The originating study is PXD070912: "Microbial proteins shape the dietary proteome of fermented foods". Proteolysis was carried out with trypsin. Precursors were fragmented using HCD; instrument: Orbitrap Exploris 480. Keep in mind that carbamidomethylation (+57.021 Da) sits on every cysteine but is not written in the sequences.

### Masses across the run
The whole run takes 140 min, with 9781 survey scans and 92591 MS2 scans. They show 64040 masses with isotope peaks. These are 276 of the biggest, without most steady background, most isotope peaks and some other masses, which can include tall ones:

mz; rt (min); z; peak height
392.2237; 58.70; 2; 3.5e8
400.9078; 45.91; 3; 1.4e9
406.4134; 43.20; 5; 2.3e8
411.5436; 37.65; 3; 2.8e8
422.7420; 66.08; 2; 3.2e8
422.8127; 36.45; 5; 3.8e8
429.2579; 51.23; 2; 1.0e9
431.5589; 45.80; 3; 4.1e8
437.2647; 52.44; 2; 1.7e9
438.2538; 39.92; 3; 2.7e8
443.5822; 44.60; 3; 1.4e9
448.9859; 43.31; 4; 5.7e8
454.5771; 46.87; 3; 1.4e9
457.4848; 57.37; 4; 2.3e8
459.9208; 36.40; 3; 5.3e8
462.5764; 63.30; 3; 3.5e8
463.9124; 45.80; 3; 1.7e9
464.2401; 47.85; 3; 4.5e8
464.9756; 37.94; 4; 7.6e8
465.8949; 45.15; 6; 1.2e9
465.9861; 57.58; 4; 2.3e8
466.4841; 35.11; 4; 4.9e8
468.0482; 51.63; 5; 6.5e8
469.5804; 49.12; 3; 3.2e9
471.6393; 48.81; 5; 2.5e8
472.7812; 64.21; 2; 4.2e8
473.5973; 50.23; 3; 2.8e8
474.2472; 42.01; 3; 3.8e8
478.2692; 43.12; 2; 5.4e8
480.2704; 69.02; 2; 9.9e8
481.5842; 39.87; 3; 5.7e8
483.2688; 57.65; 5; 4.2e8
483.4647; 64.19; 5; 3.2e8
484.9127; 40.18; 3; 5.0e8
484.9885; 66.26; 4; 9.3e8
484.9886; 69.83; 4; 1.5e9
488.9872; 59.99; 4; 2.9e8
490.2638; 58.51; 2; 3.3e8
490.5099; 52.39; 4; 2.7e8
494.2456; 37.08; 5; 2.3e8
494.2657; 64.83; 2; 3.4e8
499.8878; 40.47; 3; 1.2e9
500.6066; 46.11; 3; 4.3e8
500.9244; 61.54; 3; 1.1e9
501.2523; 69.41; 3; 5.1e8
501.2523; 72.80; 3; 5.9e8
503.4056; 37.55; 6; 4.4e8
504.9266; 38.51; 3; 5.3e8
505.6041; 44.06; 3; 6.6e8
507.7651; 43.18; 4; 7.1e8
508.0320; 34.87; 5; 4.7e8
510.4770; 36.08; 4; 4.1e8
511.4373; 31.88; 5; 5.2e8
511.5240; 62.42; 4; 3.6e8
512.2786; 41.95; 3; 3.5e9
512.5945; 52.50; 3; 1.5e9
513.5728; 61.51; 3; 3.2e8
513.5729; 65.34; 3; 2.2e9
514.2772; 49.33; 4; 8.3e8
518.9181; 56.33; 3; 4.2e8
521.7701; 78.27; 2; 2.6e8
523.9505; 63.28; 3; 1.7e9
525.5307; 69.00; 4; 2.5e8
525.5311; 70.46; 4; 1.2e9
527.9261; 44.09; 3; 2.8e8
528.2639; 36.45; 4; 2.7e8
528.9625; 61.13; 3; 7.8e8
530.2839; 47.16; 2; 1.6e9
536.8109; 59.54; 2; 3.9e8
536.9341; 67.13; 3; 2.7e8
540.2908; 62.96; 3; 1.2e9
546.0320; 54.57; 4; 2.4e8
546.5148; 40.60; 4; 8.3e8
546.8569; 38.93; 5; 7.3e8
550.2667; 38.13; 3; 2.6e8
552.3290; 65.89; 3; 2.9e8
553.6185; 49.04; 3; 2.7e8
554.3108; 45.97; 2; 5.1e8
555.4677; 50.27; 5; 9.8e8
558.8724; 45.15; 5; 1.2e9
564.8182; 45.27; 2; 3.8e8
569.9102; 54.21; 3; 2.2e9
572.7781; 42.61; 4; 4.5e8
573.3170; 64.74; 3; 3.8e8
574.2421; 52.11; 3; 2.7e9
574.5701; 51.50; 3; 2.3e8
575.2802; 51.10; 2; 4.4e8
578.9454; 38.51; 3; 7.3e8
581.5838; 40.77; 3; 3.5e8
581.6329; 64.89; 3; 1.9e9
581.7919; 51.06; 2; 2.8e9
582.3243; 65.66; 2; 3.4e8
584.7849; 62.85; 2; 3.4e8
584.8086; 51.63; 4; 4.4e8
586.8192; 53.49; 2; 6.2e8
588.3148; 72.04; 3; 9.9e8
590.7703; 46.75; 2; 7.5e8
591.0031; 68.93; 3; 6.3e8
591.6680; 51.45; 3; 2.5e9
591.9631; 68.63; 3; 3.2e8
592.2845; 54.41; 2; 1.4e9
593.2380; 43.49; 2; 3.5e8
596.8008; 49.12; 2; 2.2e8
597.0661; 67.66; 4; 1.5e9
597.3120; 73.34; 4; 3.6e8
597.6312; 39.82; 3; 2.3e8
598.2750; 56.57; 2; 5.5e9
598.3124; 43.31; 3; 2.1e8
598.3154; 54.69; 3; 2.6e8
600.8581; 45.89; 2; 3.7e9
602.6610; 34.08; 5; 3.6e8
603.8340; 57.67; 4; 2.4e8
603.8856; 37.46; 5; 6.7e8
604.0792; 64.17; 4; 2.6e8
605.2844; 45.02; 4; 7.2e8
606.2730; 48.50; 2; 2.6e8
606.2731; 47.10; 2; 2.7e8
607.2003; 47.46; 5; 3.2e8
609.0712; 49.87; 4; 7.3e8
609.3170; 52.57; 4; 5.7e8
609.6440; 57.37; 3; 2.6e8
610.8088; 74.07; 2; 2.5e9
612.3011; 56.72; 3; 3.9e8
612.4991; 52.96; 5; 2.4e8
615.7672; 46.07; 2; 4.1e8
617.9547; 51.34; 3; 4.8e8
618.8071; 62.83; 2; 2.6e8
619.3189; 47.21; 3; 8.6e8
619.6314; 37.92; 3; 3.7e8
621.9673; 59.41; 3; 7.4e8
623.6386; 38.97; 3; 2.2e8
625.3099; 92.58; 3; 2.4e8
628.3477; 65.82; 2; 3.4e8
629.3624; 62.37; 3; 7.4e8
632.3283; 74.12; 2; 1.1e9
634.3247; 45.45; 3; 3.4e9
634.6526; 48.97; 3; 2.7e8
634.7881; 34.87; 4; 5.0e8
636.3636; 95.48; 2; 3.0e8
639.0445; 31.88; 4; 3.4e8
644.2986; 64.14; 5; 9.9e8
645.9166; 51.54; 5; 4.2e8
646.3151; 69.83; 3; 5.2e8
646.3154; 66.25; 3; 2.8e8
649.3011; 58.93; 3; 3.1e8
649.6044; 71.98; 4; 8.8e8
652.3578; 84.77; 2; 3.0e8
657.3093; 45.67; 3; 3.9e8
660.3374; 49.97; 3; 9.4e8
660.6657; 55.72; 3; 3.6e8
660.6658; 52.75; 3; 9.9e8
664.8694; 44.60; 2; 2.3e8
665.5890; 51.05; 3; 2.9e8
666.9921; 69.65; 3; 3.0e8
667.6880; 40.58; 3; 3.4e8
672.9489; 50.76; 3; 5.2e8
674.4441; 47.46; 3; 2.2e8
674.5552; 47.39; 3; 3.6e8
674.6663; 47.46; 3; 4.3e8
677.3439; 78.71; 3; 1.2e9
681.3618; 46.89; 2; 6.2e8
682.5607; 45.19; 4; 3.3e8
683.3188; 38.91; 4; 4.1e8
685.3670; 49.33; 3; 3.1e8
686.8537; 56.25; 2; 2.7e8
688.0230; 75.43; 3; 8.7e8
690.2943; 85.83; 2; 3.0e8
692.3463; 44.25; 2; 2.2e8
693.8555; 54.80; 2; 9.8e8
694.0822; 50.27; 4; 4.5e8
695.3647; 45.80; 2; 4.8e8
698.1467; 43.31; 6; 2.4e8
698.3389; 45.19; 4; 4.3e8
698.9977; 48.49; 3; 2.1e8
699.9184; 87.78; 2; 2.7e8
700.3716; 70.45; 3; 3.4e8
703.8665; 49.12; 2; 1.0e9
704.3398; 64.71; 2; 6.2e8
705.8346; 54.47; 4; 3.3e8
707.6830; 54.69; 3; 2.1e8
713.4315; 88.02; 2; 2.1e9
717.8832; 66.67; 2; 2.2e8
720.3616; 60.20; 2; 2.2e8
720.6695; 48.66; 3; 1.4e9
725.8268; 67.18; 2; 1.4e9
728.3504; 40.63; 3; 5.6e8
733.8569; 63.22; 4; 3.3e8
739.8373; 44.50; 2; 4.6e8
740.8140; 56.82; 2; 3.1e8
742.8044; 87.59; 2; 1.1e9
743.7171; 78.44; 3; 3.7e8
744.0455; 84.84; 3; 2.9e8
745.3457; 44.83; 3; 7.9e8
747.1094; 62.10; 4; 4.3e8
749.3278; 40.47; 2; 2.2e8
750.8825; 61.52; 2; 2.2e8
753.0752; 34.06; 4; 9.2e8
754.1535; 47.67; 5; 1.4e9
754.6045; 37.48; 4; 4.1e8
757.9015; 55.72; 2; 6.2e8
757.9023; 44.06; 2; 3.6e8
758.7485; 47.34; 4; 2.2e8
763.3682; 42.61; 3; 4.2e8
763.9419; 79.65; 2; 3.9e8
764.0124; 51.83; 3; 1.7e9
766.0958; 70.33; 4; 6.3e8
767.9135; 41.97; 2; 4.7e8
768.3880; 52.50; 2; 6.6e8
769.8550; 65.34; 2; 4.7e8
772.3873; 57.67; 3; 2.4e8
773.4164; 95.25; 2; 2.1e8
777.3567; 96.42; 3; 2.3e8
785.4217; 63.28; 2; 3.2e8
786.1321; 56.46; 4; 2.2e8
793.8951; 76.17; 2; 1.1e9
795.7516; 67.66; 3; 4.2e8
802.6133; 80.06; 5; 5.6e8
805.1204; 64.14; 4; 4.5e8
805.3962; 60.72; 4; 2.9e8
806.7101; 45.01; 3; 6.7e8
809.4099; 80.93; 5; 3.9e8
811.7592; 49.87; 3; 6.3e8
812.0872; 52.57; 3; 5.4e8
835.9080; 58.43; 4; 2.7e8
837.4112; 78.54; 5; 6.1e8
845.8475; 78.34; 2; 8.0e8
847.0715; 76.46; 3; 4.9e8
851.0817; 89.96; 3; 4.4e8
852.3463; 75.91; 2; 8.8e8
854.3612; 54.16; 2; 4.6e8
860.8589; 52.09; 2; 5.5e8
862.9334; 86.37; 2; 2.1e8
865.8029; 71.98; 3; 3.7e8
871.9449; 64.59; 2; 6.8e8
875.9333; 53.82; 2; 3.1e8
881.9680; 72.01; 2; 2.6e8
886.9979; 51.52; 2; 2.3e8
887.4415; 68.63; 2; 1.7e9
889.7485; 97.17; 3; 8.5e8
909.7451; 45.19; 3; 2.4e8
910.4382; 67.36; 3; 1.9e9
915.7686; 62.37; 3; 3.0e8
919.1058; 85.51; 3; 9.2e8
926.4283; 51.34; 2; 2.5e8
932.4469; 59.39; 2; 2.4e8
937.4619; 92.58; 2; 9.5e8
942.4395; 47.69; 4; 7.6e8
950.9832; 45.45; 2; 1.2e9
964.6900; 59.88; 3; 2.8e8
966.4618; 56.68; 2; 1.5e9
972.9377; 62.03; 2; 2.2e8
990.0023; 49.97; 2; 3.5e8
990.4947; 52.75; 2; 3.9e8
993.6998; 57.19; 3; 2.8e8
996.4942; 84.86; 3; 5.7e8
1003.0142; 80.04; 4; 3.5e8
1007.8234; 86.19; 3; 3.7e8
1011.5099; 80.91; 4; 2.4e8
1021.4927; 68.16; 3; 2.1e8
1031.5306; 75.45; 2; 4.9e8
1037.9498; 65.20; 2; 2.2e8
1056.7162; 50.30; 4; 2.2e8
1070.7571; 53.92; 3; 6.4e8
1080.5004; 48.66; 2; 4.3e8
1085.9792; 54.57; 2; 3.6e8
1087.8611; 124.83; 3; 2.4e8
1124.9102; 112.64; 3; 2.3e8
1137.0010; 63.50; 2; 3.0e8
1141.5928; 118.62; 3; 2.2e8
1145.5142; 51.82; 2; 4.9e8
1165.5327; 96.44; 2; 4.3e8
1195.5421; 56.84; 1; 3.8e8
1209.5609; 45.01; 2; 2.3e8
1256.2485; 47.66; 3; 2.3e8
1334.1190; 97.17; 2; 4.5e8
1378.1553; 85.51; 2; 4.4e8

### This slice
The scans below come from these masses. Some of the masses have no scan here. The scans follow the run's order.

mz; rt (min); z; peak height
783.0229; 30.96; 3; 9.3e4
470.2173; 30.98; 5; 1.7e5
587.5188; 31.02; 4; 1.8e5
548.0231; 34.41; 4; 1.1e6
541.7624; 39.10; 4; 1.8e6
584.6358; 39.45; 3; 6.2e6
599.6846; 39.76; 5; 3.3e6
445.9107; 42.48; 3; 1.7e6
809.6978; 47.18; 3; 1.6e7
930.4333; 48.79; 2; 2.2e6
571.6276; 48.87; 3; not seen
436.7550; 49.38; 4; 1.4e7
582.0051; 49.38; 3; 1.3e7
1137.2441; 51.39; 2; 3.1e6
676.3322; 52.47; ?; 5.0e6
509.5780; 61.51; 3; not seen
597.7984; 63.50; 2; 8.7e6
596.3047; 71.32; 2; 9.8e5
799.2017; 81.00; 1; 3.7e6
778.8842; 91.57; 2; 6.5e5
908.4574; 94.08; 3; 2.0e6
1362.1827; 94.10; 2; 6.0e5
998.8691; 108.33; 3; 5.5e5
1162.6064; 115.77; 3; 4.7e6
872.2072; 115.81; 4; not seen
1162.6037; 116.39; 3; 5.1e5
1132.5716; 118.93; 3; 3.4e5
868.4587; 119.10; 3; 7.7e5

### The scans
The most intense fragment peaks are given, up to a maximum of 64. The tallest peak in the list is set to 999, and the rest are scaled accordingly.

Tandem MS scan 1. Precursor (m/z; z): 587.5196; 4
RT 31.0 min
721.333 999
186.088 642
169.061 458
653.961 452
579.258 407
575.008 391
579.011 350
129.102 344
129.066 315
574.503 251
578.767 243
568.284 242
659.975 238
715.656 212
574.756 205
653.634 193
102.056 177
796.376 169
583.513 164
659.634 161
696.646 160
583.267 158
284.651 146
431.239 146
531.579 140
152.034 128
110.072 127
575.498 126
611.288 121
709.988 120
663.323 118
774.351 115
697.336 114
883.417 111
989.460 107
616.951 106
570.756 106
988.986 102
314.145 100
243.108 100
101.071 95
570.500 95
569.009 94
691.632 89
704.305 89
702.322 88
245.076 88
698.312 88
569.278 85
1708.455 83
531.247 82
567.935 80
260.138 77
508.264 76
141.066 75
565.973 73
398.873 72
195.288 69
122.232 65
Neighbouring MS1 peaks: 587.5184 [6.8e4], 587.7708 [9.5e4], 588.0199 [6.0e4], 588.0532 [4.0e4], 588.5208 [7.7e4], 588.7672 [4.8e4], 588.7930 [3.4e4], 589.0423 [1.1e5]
Putative IDs:
1. GQGQQEQHEQGEKWEHGAQR (99%)
Matched peaks: 721.333 (y18^3) | 186.088 (b2) | 169.061 (b2-NH3) | 102.056 (immonium E) | 796.376 (y13^2) | 583.513 (precursor-NH3^4 13C) | 659.634 (y16^3) | 583.267 (precursor-NH3^4) | 284.651 (y5^2) | 431.239 (y4) | 531.579 (y13^3 13C) | 110.072 (immonium H) | 663.323 (y11^2) | 697.336 (y6) | 883.417 (y7) | 616.951 (y15^3) | 314.145 (int(QGQ)) | 243.108 (b3) | 101.071 (immonium Q) | 702.322 (y17^3) | 531.247 (y13^3)

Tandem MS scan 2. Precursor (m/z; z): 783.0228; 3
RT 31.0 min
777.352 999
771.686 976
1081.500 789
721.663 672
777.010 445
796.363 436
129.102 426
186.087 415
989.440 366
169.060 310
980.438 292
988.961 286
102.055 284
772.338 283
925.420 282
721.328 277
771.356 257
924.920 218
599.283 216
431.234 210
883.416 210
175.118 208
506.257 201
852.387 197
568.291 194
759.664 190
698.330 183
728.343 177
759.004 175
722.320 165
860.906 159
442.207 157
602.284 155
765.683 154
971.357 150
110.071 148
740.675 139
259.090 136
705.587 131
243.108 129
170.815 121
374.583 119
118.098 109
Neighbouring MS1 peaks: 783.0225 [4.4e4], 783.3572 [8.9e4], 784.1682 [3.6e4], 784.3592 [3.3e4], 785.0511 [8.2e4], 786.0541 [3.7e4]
The same neutral mass as scan 1, at another charge and at about the same time. Recurring here: that scan's b2, b3, y4, y7, y13^2 and y18^3.
Putative IDs:
1. GQGQQEQHEQGEKWEHGAQR (99%)
Matched peaks: 777.352 (precursor-NH3^3) | 1081.500 (y18^2) | 721.663 (y18^3 13C) | 777.010 (precursor-H2O^3) | 796.363 (y13^2) | 186.087 (b2) | 169.060 (b2-NH3) | 980.438 (y16-NH3^2) | 988.961 (y16^2) | 102.055 (immonium E) | 925.420 (y15^2 13C) | 721.328 (y18^3) | 924.920 (y15^2) | 599.283 (y10^2) | 431.234 (y4) | 883.416 (y7) | 175.118 (y1) | 506.257 (y8^2) | 568.291 (y5) | 442.207 (y7^2) | 110.071 (immonium H) | 243.108 (b3)

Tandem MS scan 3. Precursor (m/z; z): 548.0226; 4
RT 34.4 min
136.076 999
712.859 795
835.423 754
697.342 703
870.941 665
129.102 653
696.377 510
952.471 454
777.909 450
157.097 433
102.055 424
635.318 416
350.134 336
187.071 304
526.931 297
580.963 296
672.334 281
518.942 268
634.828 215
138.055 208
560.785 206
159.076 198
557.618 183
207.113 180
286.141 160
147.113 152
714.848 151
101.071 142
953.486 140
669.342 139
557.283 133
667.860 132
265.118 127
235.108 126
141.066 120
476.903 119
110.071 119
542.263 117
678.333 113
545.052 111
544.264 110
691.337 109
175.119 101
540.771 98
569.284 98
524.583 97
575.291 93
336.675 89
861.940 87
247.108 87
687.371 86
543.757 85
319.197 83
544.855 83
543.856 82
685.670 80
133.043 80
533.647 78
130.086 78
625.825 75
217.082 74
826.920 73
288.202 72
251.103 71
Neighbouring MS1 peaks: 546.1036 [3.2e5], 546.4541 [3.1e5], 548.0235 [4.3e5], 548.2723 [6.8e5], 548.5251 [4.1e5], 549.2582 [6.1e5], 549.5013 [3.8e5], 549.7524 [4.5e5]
Putative IDs:
1. VGEYADYGSQKAKETKDATK (99%)
Matched peaks: 136.076 (immonium Y) | 835.423 (y15^2) | 697.342 (y19^3) | 870.941 (y16^2) | 129.102 (a2) | 696.377 (y13^2) | 952.471 (y17^2) | 777.909 (y14^2) | 157.097 (b2) | 102.055 (immonium E) | 635.318 (y17^3) | 350.134 (int(GEY)) | 187.071 (int(GE)) | 580.963 (y16^3) | 518.942 (y14^3) | 159.076 (int(GE-CO)) | 557.618 (y15^3 13C) | 207.113 (int(YA-CO)) | 286.141 (b3) | 147.113 (y1) | 101.071 (immonium Q) | 557.283 (y15^3) | 667.860 (y12^2) | 235.108 (int(YA)) | 678.333 (y18^3) | 861.940 (y16-H2O^2) | 687.371 (y13-H2O^2) | 319.197 (y3) | 130.086 (y1-NH3)

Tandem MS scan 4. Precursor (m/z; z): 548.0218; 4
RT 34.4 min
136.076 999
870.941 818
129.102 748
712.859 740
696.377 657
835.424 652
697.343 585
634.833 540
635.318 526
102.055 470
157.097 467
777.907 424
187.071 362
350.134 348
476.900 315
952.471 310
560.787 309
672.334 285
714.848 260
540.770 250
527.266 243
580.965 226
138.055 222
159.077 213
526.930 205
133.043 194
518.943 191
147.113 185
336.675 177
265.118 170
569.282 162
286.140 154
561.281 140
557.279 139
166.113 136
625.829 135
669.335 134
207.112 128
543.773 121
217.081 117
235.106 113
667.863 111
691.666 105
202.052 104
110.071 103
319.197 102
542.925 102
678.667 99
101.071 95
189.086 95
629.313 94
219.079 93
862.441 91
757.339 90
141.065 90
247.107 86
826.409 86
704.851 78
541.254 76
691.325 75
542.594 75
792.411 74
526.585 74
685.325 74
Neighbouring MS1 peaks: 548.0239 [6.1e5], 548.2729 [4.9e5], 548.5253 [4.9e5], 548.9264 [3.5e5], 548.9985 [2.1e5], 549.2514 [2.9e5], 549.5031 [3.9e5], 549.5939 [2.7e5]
Same precursor as scan 3 and at about the same time. The peaks in common include scan 3's y14^3, y15^2, y15^3, y16^2, y16^3, y17^2, y17^3 and y19^3.
Putative IDs:
1. VGEYADYGSQKAKETKDATK (99%)
Matched peaks: 136.076 (immonium Y) | 870.941 (y16^2) | 129.102 (a2) | 696.377 (y13^2) | 835.424 (y15^2) | 697.343 (y19^3) | 635.318 (y17^3) | 102.055 (immonium E) | 157.097 (b2) | 777.907 (y14^2) | 187.071 (int(GE)) | 350.134 (int(GEY)) | 952.471 (y17^2) | 580.965 (y16^3) | 159.077 (int(GE-CO)) | 518.943 (y14^3) | 147.113 (y1) | 286.140 (b3) | 557.279 (y15^3) | 207.112 (int(YA-CO)) | 543.773 (precursor-NH3^4) | 235.106 (int(YA)) | 667.863 (y12^2) | 319.197 (y3) | 101.071 (immonium Q) | 826.409 (y15-H2O^2) | 792.411 (y7)

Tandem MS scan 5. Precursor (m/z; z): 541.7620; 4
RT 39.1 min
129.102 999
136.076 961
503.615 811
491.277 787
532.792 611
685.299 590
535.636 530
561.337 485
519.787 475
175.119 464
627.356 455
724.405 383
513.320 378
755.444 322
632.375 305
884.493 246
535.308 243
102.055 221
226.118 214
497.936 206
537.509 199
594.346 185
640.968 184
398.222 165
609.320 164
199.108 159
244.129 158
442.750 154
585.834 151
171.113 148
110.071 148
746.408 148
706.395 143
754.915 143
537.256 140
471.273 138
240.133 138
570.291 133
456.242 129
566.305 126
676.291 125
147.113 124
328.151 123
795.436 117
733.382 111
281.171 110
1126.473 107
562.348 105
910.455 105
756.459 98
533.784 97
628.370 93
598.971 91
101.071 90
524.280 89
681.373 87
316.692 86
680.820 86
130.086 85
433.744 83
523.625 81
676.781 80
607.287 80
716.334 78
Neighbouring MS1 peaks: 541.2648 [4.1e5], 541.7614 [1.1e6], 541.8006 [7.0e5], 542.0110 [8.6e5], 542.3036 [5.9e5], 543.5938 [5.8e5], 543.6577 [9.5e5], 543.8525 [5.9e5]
Putative IDs:
1. DKTMEKAGEYTDYASQKAK (99%)
Matched peaks: 129.102 (y1-H2O) | 136.076 (immonium Y) | 685.299 (b12^2) | 561.337 (y5) | 632.375 (y6) | 102.055 (immonium E) | 226.118 (b2-H2O) | 537.509 (precursor-NH3^4) | 640.968 (y17^3) | 398.222 (y7^2) | 244.129 (b2) | 537.256 (precursor-H2O^4) | 676.291 (b12-H2O^2) | 147.113 (y1) | 328.151 (b3-NH3) | 795.436 (y7) | 281.171 (y5^2) | 910.455 (y8) | 101.071 (immonium Q) | 316.692 (y6^2) | 680.820 (y12^2) | 130.086 (y1-NH3) | 676.781 (b12-NH3^2) | 607.287 (y16^3) | 716.334 (y13^2)

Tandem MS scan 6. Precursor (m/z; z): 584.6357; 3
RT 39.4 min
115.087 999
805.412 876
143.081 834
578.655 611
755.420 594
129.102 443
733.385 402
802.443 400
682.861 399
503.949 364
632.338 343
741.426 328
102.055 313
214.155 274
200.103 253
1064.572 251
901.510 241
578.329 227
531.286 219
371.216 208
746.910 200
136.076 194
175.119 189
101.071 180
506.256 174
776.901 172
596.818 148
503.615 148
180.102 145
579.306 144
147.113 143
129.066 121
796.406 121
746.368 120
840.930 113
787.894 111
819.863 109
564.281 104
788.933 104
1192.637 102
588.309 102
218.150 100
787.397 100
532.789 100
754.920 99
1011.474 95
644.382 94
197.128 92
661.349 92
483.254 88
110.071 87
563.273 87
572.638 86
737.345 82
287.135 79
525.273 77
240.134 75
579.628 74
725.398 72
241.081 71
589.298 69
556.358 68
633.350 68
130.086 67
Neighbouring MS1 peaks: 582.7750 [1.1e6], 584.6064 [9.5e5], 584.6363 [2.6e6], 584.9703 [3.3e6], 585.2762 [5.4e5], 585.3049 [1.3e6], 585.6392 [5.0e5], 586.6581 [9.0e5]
Putative IDs:
1. AAGSTTAQYVGEKAAQAK (99%)
Matched peaks: 115.087 (a2) | 805.412 (y16^2) | 143.081 (b2) | 129.102 (y1-H2O) | 733.385 (y14^2) | 802.443 (y8) | 682.861 (y13^2) | 632.338 (y12^2) | 102.055 (immonium E) | 200.103 (b3) | 1064.572 (y10) | 901.510 (y9) | 136.076 (immonium Y) | 101.071 (immonium Q) | 776.901 (y15^2) | 596.818 (y11^2) | 147.113 (y1) | 129.066 (int(AG)) | 796.406 (y16-H2O^2) | 840.930 (y17^2) | 1192.637 (y11) | 588.309 (y11-NH3^2) | 218.150 (y2) | 532.789 (y10^2) | 287.135 (b4) | 130.086 (y1-NH3)

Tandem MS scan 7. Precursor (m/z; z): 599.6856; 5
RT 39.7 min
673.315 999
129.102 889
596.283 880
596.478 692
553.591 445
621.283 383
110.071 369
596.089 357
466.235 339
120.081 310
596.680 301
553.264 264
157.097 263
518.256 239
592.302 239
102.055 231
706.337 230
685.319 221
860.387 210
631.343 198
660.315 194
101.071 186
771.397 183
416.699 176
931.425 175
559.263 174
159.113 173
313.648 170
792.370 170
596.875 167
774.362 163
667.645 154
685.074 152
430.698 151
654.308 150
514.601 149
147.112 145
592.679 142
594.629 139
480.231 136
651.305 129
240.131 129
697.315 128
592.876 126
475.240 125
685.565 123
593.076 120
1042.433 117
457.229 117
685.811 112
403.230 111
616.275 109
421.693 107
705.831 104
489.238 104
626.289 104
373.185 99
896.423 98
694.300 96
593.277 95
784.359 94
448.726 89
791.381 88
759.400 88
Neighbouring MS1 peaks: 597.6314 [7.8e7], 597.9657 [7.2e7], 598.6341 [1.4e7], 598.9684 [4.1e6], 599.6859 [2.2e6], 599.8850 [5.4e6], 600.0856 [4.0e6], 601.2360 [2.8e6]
Putative IDs:
1. EKDRDFSVGVADQHQQEEHQLDQQK (99%)
Matched peaks: 673.315 (y17^3) | 129.102 (y1-H2O) | 596.283 (precursor-NH3^5) | 596.478 (precursor-NH3^5 13C) | 621.283 (y15^3) | 110.071 (immonium H) | 596.089 (precursor-H2O^5) | 120.081 (immonium F) | 596.680 (precursor-NH3^5 13C2) | 157.097 (int(VG)) | 518.256 (y4) | 102.055 (a1) | 706.337 (y18^3) | 860.387 (b7-H2O) | 631.343 (y5) | 660.315 (b12^2) | 101.071 (immonium Q) | 931.425 (y15^2) | 559.263 (y13^3) | 313.648 (b5-H2O^2) | 596.875 (precursor-NH3^5 13C3) | 774.362 (y12^2) | 430.698 (b7-H2O^2) | 654.308 (y16^3) | 147.112 (y1) | 480.231 (b8-H2O^2) | 651.305 (b12-H2O^2) | 240.131 (b2-H2O) | 697.315 (y11-NH3^2) | 403.230 (y3) | 705.831 (y11^2) | 489.238 (b8^2) | 626.289 (b5-H2O) | 759.400 (y6)

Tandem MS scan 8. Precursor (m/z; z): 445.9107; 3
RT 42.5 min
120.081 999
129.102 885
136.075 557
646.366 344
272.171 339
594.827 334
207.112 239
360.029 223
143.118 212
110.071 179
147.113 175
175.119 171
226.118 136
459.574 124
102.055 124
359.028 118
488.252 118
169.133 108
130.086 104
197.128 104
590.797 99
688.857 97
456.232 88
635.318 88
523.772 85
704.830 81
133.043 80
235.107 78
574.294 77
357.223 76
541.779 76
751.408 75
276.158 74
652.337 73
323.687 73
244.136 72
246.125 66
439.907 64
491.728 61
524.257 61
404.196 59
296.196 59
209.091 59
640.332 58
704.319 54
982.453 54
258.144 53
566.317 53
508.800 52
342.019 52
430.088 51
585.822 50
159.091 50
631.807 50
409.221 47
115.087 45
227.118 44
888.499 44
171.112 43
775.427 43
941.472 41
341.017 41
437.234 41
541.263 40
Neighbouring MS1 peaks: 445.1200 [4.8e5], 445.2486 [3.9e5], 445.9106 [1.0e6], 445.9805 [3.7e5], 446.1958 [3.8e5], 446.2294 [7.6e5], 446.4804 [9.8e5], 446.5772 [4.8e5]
Putative IDs: no reliable match
A peptide near this m/z would explain some peaks: SRIYDTASHVKDYAR, charge 4, m/z 446.23; its peaks: 175.119 (y1) | 357.223 (b3) | 409.221 (y3) | 635.318 (b5) | 652.337 (y5) | 751.408 (y6)

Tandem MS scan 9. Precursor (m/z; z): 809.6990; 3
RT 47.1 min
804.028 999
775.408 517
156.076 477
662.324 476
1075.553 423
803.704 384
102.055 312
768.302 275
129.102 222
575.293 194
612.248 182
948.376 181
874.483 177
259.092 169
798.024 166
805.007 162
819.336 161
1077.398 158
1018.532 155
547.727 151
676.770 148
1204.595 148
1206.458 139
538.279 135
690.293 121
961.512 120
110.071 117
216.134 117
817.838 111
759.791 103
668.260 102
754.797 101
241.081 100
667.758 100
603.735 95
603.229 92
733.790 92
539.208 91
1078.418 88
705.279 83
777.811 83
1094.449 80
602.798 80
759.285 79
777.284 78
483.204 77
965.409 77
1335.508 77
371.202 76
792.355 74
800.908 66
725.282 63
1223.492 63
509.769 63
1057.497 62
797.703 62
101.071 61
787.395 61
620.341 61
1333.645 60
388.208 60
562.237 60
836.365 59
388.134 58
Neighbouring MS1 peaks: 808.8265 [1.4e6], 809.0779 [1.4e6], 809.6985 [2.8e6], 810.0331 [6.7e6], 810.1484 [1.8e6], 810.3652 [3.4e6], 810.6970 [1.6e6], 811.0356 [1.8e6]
Putative IDs:
1. QGQHQQEEEEEGGSVLSGFSKH (99%)
Matched peaks: 804.028 (precursor-NH3^3) | 775.408 (y7) | 156.076 (y1) | 662.324 (y6) | 1075.553 (y11) | 102.055 (immonium E) | 768.302 (b14-H2O^2) | 575.293 (y5) | 612.248 (b10^2) | 948.376 (b8-NH3) | 874.483 (y8) | 259.092 (int(EE)) | 819.336 (b7-NH3) | 1018.532 (y10) | 547.727 (b9^2) | 676.770 (b11^2) | 1204.595 (y12) | 1206.458 (b10-NH3) | 538.279 (y11^2) | 690.293 (b6-NH3) | 961.512 (y9) | 110.071 (immonium H) | 216.134 (int(SK)) | 817.838 (b15-H2O^2) | 668.260 (b11-NH3^2) | 241.081 (int(EE-H2O)) | 667.758 (b11-H2O^2) | 603.735 (b10-NH3^2) | 733.790 (b13^2) | 539.208 (b9-NH3^2) | 705.279 (b12^2) | 1094.449 (b9) | 602.798 (y12^2) | 483.204 (b8^2) | 965.409 (b8) | 1335.508 (b11-NH3) | 371.202 (y3) | 725.282 (b13-NH3^2) | 1223.492 (b10) | 509.769 (y10^2) | 101.071 (a1) | 1333.645 (y13) | 388.208 (y7^2) | 562.237 (b5-NH3) | 836.365 (b7) | 388.134 (int(EEE))

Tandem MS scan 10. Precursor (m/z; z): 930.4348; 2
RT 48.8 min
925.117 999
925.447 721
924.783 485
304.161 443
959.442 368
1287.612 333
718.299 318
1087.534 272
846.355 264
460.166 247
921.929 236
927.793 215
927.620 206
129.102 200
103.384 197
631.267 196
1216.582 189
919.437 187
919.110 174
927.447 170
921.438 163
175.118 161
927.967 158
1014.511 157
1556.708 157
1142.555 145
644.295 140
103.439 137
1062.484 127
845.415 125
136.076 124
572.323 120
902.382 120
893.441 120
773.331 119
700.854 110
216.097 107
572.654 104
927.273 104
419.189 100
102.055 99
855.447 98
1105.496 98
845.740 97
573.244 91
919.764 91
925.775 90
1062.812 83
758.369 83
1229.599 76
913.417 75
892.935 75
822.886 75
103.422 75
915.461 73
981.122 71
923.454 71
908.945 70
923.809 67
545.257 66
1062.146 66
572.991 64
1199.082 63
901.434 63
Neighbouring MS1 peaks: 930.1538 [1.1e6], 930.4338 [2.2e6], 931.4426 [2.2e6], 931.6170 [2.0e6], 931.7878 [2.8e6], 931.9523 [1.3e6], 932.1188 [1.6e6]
Putative IDs:
1. TNEDIAEKLQSPDDER (99%)
Matched peaks: 304.161 (y2) | 959.442 (y8) | 1287.612 (y11) | 718.299 (y6) | 1087.534 (y9) | 846.355 (y7) | 460.166 (b4) | 921.929 (precursor-NH3^2) | 631.267 (y5) | 1216.582 (y10) | 921.438 (precursor-H2O^2) | 175.118 (y1) | 1014.511 (b9) | 1556.708 (b14) | 1142.555 (b10) | 644.295 (b6) | 773.331 (b7) | 700.854 (y12^2) | 216.097 (b2) | 419.189 (y3) | 102.055 (immonium E) | 573.244 (b5) | 758.369 (y13^2) | 1229.599 (b11) | 822.886 (y14^2) | 545.257 (a5) | 901.434 (b8)

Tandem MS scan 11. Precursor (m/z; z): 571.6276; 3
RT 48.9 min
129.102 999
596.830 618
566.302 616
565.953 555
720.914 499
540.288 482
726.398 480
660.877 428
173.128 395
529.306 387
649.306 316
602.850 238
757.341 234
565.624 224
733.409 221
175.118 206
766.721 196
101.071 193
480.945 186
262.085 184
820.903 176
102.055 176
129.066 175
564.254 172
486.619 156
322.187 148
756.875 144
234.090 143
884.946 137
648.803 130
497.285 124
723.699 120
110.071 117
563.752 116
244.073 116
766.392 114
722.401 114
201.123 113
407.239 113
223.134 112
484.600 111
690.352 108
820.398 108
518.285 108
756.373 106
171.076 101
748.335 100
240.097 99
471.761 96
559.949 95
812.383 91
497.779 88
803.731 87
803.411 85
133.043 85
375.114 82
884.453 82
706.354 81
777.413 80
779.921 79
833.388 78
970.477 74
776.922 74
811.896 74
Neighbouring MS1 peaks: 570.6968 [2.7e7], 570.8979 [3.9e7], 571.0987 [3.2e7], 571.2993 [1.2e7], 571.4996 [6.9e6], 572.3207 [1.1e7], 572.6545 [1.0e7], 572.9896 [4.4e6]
Putative IDs:
1. CTMKLHENIARPSR (99%)
Matched peaks: 596.830 (y10^2) | 565.953 (precursor-NH3^3) | 540.288 (y9^2) | 726.398 (y12^2) | 660.877 (y11^2) | 565.624 (precursor-H2O^3) | 175.118 (y1) | 262.085 (b2) | 102.055 (immonium E) | 234.090 (a2) | 110.071 (immonium H) | 244.073 (b2-H2O) | 407.239 (y7^2) | 484.600 (y12^3) | 518.285 (y13^3) | 471.761 (y8^2) | 133.043 (a1) | 375.114 (b3-H2O) | 776.922 (y13^2)

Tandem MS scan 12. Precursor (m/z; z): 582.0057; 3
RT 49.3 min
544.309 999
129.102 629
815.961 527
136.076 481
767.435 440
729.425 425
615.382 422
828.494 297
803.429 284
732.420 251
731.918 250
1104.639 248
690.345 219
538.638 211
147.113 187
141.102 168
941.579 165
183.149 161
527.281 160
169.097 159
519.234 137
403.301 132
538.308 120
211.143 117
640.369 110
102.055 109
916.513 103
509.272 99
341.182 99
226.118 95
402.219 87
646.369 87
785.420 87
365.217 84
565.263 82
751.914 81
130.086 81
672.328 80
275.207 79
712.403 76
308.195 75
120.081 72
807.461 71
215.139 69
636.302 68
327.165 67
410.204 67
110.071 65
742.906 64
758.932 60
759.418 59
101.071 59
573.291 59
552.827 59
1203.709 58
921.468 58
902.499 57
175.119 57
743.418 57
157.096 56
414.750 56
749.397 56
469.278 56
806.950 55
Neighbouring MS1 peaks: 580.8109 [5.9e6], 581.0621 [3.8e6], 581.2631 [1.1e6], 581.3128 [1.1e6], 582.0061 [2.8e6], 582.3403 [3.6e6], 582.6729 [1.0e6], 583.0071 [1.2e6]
Putative IDs:
1. IPAGTTVYLVNPDKKK (99%)
Matched peaks: 544.309 (y9-NH3^2) | 129.102 (y1-H2O) | 815.961 (y15^2) | 136.076 (immonium Y) | 767.435 (y14^2) | 729.425 (y6) | 615.382 (y5) | 828.494 (y7) | 803.429 (b8) | 732.420 (y13^2 13C) | 731.918 (y13^2) | 1104.639 (y9) | 147.113 (y1) | 141.102 (int(PA-CO)) | 941.579 (y8) | 183.149 (a2) | 527.281 (int(PAGTTV)) | 169.097 (int(PA)) | 403.301 (y3) | 211.143 (b2) | 640.369 (b7) | 916.513 (b9) | 341.182 (int(PDK)) | 226.118 (int(PAG)) | 785.420 (b8-H2O) | 365.217 (y6^2) | 130.086 (y1-NH3) | 275.207 (y2) | 712.403 (y6-NH3) | 308.195 (y5^2) | 327.165 (int(PAGT)) | 552.827 (y9^2) | 1203.709 (y10) | 414.750 (y7^2) | 469.278 (int(PDKK)) | 806.950 (y15-H2O^2)

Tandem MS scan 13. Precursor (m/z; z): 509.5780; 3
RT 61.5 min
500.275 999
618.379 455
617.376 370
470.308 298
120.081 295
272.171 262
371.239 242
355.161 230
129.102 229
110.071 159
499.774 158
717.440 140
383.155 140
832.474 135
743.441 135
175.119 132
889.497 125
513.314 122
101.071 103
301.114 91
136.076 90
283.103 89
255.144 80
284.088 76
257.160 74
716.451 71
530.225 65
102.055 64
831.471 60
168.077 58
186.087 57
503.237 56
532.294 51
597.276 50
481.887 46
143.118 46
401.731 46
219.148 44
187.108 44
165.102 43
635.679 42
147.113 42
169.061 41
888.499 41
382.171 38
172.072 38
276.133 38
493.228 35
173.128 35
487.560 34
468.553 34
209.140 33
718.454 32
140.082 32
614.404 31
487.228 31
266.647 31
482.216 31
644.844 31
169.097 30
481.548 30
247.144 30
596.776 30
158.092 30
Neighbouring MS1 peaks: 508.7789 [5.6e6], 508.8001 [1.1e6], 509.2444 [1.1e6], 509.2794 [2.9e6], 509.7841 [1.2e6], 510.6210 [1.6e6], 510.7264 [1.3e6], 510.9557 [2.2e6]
Putative IDs: no confident match
A peptide near this m/z would explain some peaks: QGDVFVVPR, charge 2, m/z 508.78; its peaks: 175.119 (y1) | 186.087 (b2) | 272.171 (y2) | 301.114 (b3) | 371.239 (y3) | 470.308 (y4) | 617.376 (y5) | 831.471 (y7) | 888.499 (y8)

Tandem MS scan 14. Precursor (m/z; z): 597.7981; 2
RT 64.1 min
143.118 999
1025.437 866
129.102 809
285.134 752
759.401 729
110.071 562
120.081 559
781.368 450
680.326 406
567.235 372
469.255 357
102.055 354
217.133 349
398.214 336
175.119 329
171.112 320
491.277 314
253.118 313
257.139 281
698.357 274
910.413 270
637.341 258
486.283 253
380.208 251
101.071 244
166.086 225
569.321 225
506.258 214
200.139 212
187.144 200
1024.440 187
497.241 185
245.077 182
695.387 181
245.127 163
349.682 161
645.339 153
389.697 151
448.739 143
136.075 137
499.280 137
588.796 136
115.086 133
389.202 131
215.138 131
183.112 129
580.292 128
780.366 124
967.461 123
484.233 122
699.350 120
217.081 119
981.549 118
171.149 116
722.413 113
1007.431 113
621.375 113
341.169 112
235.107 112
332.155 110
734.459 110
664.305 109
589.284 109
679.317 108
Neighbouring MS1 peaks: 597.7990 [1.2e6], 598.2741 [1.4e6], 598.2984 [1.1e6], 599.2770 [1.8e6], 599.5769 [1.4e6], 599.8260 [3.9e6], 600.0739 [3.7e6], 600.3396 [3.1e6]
Putative IDs:
1. QVKNNNPFSF (98%)
Matched peaks: 120.081 (immonium F) | 253.118 (y2) | 698.357 (b6) | 101.071 (a1) | 166.086 (y1) | 506.258 (b9-H2O^2) | 200.139 (a2) | 497.241 (y4) | 349.682 (b6^2) | 389.697 (b7-NH3^2) | 588.796 (precursor-H2O^2) | 389.202 (b7-H2O^2) | 967.461 (y8) | 484.233 (y8^2) | 341.169 (b6-NH3^2) | 235.107 (y2-H2O) | 589.284 (precursor-NH3^2)

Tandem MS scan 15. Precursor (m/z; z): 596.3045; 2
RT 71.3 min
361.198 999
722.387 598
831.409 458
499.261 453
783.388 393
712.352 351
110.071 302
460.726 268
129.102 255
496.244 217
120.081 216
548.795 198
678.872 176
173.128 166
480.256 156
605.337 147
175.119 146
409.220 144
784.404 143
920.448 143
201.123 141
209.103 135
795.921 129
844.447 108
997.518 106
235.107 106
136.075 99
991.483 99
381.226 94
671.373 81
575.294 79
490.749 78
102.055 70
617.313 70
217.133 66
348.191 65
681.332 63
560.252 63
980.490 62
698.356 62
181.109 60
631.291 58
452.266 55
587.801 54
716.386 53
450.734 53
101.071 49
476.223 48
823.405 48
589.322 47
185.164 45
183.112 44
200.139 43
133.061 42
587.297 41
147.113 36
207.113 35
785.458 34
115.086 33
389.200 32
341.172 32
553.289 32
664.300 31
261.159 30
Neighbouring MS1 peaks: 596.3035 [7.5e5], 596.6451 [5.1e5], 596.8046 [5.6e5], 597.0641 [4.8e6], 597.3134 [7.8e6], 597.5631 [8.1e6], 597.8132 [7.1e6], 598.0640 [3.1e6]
Putative IDs:
1. SLAHAHVDWR (99%)
Matched peaks: 361.198 (y2) | 831.409 (b8) | 783.388 (y6) | 712.352 (y5) | 110.071 (immonium H) | 460.726 (y7^2) | 496.244 (y8^2) | 173.128 (a2) | 480.256 (b5) | 175.119 (y1) | 409.220 (b4) | 920.448 (y7) | 201.123 (b2) | 209.103 (int(AH)) | 991.483 (y8) | 381.226 (a4) | 575.294 (y4) | 617.313 (b6) | 181.109 (int(AH-CO)) | 587.801 (precursor-H2O^2 13C) | 716.386 (b7) | 476.223 (y3) | 589.322 (a6) | 183.112 (b2-H2O) | 587.297 (precursor-H2O^2)

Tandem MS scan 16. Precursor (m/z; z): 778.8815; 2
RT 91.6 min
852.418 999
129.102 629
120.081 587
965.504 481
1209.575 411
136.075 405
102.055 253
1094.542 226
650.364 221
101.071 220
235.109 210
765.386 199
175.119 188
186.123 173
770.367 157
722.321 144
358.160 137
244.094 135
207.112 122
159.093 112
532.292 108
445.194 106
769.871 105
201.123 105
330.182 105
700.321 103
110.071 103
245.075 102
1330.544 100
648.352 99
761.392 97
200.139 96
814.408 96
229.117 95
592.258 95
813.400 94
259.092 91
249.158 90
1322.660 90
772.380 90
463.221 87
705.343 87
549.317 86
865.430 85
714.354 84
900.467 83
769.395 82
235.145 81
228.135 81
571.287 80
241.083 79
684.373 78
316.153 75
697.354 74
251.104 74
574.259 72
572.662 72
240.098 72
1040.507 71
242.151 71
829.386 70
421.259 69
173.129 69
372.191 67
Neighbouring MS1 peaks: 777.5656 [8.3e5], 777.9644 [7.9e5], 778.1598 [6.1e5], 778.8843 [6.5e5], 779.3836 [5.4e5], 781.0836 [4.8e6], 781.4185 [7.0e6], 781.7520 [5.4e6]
Putative IDs:
1. FSLDEISDTGAFVR (99%)
Matched peaks: 852.418 (y8) | 120.081 (immonium F) | 965.504 (y9) | 1209.575 (y11) | 102.055 (immonium E) | 1094.542 (y10) | 650.364 (y6) | 235.109 (b2) | 765.386 (y7) | 175.119 (y1) | 770.367 (precursor-NH3^2) | 358.160 (int(LDE)) | 207.112 (a2) | 532.292 (y5-NH3) | 445.194 (int(SLDE)) | 769.871 (precursor-H2O^2) | 201.123 (int(SL)) | 330.182 (b3-H2O) | 245.075 (int(DE)) | 229.117 (int(LD)) | 592.258 (b5) | 1322.660 (y12) | 463.221 (b4) | 705.343 (b6) | 549.317 (y5) | 316.153 (int(SLD)) | 574.259 (b5-H2O) | 421.259 (y3) | 173.129 (int(SL-CO))

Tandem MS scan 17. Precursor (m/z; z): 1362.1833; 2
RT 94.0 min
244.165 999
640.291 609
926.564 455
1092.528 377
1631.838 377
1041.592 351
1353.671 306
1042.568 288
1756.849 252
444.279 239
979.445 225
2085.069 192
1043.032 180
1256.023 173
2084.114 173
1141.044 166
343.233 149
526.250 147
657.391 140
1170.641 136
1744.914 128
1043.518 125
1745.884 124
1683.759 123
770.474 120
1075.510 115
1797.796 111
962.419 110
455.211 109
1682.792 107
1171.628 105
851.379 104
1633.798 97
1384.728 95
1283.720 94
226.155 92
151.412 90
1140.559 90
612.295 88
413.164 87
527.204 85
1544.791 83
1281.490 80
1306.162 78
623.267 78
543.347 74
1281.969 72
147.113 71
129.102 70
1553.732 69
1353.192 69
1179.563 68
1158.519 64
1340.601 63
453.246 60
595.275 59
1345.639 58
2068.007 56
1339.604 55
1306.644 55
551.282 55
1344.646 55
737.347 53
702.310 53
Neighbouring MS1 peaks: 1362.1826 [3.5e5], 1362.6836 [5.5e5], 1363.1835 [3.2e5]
Putative IDs:
1. LPEDANPNQISCTLEN[+0.9840]GVLNVTVPK (98%)
Matched peaks: 244.165 (y2) | 640.291 (b6) | 926.564 (y9) | 1092.528 (b10) | 1631.838 (y15) | 1041.592 (y10) | 1353.671 (precursor-NH3^2) | 444.279 (y4) | 979.445 (b9) | 343.233 (y3) | 526.250 (b5) | 657.391 (y6) | 1170.641 (y11) | 1744.914 (y16) | 770.474 (y7) | 1075.510 (b10-NH3) | 1797.796 (b16) | 962.419 (b9-NH3) | 455.211 (b4) | 851.379 (b8) | 1283.720 (y12) | 226.155 (y2-H2O) | 612.295 (a6) | 413.164 (int(PEDA)) | 1544.791 (y14) | 623.267 (b6-NH3) | 543.347 (y5) | 147.113 (y1) | 129.102 (y1-H2O) | 1553.732 (b14) | 1353.192 (precursor-H2O^2) | 1179.563 (b11) | 1340.601 (b12 13C) | 453.246 (int(PNQI)) | 1339.604 (b12) | 737.347 (b7)

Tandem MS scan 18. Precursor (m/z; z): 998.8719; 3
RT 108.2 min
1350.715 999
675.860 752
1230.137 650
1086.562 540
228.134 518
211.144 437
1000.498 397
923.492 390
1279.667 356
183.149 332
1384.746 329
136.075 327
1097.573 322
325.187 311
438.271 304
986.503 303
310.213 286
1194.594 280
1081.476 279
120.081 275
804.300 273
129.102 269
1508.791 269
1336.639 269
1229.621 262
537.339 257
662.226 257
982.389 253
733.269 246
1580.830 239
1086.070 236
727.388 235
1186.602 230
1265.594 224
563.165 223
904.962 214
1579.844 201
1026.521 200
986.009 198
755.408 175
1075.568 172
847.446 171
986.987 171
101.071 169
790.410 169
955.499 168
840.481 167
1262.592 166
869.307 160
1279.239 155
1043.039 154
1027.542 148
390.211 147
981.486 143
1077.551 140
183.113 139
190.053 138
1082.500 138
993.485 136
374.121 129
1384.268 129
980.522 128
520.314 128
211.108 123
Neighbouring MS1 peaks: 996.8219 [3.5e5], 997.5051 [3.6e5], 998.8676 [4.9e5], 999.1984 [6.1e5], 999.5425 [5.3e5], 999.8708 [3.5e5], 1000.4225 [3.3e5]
Putative IDs:
1. LNPLVSSLSLYDIAGTPGVAADISHINTR (99%)
Matched peaks: 1350.715 (y13) | 675.860 (y13^2) | 1086.562 (y21^2 13C) | 228.134 (b2) | 136.075 (immonium Y) | 1097.573 (y10) | 325.187 (b3) | 438.271 (b4) | 986.503 (y19^2 13C) | 310.213 (int(PLV)) | 1508.791 (y15) | 1229.621 (y24^2) | 537.339 (b5) | 1086.070 (y21^2) | 727.388 (y6) | 1579.844 (y16) | 1026.521 (y9) | 986.009 (y19^2) | 790.410 (y16^2) | 955.499 (y8) | 840.481 (y7) | 390.211 (y3) | 1077.551 (y21-NH3^2) | 520.314 (b5-NH3) | 211.108 (b2-NH3)

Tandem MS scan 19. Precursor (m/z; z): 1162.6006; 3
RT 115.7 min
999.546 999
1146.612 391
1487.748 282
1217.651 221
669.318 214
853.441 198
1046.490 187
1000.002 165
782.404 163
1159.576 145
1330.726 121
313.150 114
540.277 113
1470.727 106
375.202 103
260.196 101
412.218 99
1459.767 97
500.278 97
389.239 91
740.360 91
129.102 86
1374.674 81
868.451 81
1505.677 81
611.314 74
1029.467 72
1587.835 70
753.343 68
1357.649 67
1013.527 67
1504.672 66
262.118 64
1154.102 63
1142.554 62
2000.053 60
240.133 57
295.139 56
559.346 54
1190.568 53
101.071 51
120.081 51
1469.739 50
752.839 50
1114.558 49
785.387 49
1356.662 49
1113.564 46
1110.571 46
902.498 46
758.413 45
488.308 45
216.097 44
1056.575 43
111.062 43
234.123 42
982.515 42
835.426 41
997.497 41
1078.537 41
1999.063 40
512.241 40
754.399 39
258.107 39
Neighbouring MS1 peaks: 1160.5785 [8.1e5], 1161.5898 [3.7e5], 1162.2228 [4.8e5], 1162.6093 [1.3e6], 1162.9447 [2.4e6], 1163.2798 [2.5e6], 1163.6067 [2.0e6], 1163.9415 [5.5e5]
Putative IDs:
1. NFLAGSQDNVISQIPSQVQELAFPGSAQAVEKL (99%)
Matched peaks: 999.546 (y10) | 1146.612 (y11) | 1487.748 (b14) | 1217.651 (y12) | 669.318 (int(PSQVQE)) | 1046.490 (b10) | 1159.576 (b11) | 1330.726 (y13) | 313.150 (int(PSQ)) | 540.277 (int(PSQVQ)) | 1470.727 (b14-NH3) | 375.202 (b3) | 260.196 (y2) | 412.218 (int(PSQV)) | 1459.767 (y14) | 500.278 (y10^2) | 389.239 (y3) | 1374.674 (b13) | 1029.467 (b10-NH3) | 1587.835 (y15) | 1357.649 (b13-NH3) | 262.118 (b2) | 1142.554 (b11-NH3) | 2000.053 (y19 13C) | 295.139 (int(PSQ-H2O)) | 559.346 (y5) | 101.071 (immonium Q) | 120.081 (immonium F) | 1469.739 (b14-H2O) | 1356.662 (b13-H2O) | 902.498 (y9) | 488.308 (y4) | 216.097 (int(SQ)) | 1056.575 (y20^2) | 234.123 (a2) | 982.515 (y10-NH3) | 1999.063 (y19) | 258.107 (int(QE))

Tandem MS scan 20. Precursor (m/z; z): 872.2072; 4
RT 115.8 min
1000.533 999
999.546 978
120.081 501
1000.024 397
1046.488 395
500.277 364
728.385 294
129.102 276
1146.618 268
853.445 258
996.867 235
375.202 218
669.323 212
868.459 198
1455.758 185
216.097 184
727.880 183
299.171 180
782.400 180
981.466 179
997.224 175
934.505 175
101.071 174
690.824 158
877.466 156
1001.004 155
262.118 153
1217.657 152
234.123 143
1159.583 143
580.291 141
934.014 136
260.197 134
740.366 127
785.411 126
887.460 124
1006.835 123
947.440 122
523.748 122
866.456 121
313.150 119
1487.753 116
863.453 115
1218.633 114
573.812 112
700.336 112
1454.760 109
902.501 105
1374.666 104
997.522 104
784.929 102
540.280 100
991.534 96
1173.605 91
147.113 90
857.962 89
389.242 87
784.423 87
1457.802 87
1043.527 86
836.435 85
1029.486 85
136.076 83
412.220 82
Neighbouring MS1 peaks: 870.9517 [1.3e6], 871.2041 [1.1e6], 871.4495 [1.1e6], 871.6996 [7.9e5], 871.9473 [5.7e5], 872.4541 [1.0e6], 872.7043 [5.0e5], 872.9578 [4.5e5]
The same neutral mass as scan 19, in a different charge state and at about the same time. The peaks in common include that scan's b14, y2, y3, y9, y10, y10^2, y11 and y12.
Putative IDs:
1. NFLAGSQDNVISQIPSQVQELAFPGSAQAVEKL (90%)
Matched peaks: 999.546 (y10) | 120.081 (immonium F) | 1000.024 (y19^2) | 1046.488 (b10) | 500.277 (y10^2) | 1146.618 (y11) | 375.202 (b3) | 669.323 (int(PSQVQE)) | 216.097 (int(SQ)) | 299.171 (int(QAV)) | 101.071 (immonium Q) | 262.118 (b2) | 1217.657 (y12) | 234.123 (a2) | 1159.583 (b11) | 260.197 (y2) | 785.411 (y15-H2O^2) | 947.440 (b9) | 313.150 (int(PSQ)) | 1487.753 (b14) | 573.812 (y11^2) | 700.336 (b7-H2O) | 902.501 (y9) | 1374.666 (b13) | 540.280 (int(PSQVQ)) | 991.534 (y19-NH3^2) | 389.242 (y3) | 412.220 (int(PSQV))

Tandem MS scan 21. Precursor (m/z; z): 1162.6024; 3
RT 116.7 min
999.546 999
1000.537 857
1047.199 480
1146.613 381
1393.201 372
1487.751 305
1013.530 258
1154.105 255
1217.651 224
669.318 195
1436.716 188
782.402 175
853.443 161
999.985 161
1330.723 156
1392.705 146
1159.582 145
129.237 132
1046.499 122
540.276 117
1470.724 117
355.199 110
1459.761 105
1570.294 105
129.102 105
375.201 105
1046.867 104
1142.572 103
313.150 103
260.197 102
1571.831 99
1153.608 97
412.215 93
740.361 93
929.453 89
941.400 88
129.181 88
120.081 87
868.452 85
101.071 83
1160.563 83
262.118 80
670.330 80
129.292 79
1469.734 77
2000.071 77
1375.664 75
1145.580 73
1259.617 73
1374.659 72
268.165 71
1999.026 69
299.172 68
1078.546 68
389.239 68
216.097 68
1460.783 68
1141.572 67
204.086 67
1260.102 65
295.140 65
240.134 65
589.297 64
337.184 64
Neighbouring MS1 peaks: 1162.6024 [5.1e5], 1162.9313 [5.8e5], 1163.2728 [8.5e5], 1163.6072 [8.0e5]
The same precursor as scan 19. The peaks in common include scan 19's y2, y3, y10, y11, y12, y13, y14 and y19.
Putative IDs:
1. NFLAGSQDNVISQIPSQVQELAFPGSAQAVEKL (90%)
Matched peaks: 999.546 (y10) | 1146.613 (y11) | 1487.751 (b14) | 1217.651 (y12) | 669.318 (int(PSQVQE)) | 1330.723 (y13) | 1159.582 (b11) | 1046.499 (b10) | 540.276 (int(PSQVQ)) | 1470.724 (b14-NH3) | 1459.761 (y14) | 375.201 (b3) | 313.150 (int(PSQ)) | 260.197 (y2) | 412.215 (int(PSQV)) | 120.081 (immonium F) | 101.071 (immonium Q) | 262.118 (b2) | 1469.734 (b14-H2O) | 1375.664 (b13 13C) | 1374.659 (b13) | 1999.026 (y19) | 299.172 (int(QAV)) | 389.239 (y3) | 216.097 (int(AGS)) | 1141.572 (b11-H2O) | 295.140 (int(PSQ-H2O))

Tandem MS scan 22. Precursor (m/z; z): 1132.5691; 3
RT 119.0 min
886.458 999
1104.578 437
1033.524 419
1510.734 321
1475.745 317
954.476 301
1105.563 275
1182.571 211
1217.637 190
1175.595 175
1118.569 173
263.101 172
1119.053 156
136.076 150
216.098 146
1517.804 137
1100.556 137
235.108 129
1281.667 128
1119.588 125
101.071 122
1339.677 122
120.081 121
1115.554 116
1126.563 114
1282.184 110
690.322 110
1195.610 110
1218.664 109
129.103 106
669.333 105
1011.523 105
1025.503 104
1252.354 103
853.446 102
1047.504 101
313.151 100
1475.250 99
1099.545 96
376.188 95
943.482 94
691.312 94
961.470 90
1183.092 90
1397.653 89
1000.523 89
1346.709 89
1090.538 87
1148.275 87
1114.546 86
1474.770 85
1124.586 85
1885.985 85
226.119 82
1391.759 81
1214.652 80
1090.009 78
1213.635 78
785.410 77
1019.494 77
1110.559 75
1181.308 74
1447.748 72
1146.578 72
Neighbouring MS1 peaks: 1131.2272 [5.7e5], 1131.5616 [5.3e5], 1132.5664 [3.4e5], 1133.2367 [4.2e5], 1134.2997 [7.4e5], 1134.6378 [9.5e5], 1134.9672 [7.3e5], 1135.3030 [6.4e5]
Putative IDs:
1. NFLAGSQDHVISQIPSQVQELAFPGSAQAVEK (40%)
Matched peaks: 886.458 (y9) | 1104.578 (y11) | 1033.524 (y10) | 1510.734 (b14) | 1475.745 (b28^2) | 1182.571 (b11) | 1217.637 (y12) | 216.098 (int(AGS)) | 101.071 (immonium Q) | 1339.677 (y25^2) | 120.081 (immonium F) | 1126.563 (precursor-H2O^3) | 1282.184 (y24^2) | 690.322 (b13-H2O^2) | 129.103 (y1-H2O) | 1025.503 (b19^2) | 313.151 (int(PSQ)) | 943.482 (y18^2) | 961.470 (b18^2) | 1397.653 (b13) | 1346.709 (y13) | 1474.770 (y14) | 1885.985 (y18) | 1213.635 (y23^2) | 1146.578 (b21^2)

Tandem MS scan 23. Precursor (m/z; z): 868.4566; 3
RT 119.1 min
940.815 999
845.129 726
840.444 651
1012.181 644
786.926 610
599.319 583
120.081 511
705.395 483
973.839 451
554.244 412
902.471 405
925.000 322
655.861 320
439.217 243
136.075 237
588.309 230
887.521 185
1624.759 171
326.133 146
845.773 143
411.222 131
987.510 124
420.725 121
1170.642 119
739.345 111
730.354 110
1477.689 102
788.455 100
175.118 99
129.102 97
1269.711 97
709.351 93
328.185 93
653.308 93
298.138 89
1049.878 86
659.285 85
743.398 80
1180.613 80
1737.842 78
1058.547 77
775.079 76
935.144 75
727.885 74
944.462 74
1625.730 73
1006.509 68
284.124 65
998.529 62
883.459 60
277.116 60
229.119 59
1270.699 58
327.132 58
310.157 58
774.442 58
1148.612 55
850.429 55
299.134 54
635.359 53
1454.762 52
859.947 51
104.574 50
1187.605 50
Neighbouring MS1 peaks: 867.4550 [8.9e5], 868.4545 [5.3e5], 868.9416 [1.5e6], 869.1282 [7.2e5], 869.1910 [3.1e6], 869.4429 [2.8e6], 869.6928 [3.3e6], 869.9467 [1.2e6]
Putative IDs:
1. LLGVEYIVPADVFEAFPPEEQKL (90%)
Matched peaks: 840.444 (y7) | 120.081 (immonium F) | 136.075 (immonium Y) | 887.521 (b8) | 987.510 (y8) | 420.725 (y7^2) | 1170.642 (b11) | 788.455 (b7) | 1269.711 (b12) | 709.351 (int(PPEEQK)) | 743.398 (y6) | 1058.547 (y9) | 284.124 (int(PAD)) | 1187.605 (y10)

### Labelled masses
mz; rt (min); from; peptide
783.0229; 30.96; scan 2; GQGQQEQHEQGEKWEHGAQR
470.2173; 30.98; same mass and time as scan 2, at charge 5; GQGQQEQHEQGEKWEHGAQR
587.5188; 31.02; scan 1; GQGQQEQHEQGEKWEHGAQR
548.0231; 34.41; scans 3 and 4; VGEYADYGSQKAKETKDATK
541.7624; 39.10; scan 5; DKTMEKAGEYTDYASQKAK
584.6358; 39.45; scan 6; AAGSTTAQYVGEKAAQAK
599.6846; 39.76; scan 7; EKDRDFSVGVADQHQQEEHQLDQQK
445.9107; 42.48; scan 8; unlabelled
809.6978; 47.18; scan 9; QGQHQQEEEEEGGSVLSGFSKH
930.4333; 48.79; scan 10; TNEDIAEKLQSPDDER
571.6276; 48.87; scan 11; CTMKLHENIARPSR
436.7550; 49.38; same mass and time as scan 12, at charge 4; IPAGTTVYLVNPDKKK
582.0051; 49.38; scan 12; IPAGTTVYLVNPDKKK
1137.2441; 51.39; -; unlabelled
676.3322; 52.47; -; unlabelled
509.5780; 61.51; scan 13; unlabelled
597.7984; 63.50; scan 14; QVKNNNPFSF
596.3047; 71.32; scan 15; SLAHAHVDWR
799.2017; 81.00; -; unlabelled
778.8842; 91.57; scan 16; FSLDEISDTGAFVR
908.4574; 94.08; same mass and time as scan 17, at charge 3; LPEDANPNQISCTLEN[+0.9840]GVLNVTVPK
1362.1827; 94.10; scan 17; LPEDANPNQISCTLEN[+0.9840]GVLNVTVPK
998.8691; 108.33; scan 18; LNPLVSSLSLYDIAGTPGVAADISHINTR
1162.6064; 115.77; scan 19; NFLAGSQDNVISQIPSQVQELAFPGSAQAVEKL
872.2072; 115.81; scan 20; NFLAGSQDNVISQIPSQVQELAFPGSAQAVEKL
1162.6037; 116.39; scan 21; NFLAGSQDNVISQIPSQVQELAFPGSAQAVEKL
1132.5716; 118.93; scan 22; NFLAGSQDHVISQIPSQVQELAFPGSAQAVEK (only a guess)
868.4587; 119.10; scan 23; LLGVEYIVPADVFEAFPPEEQKL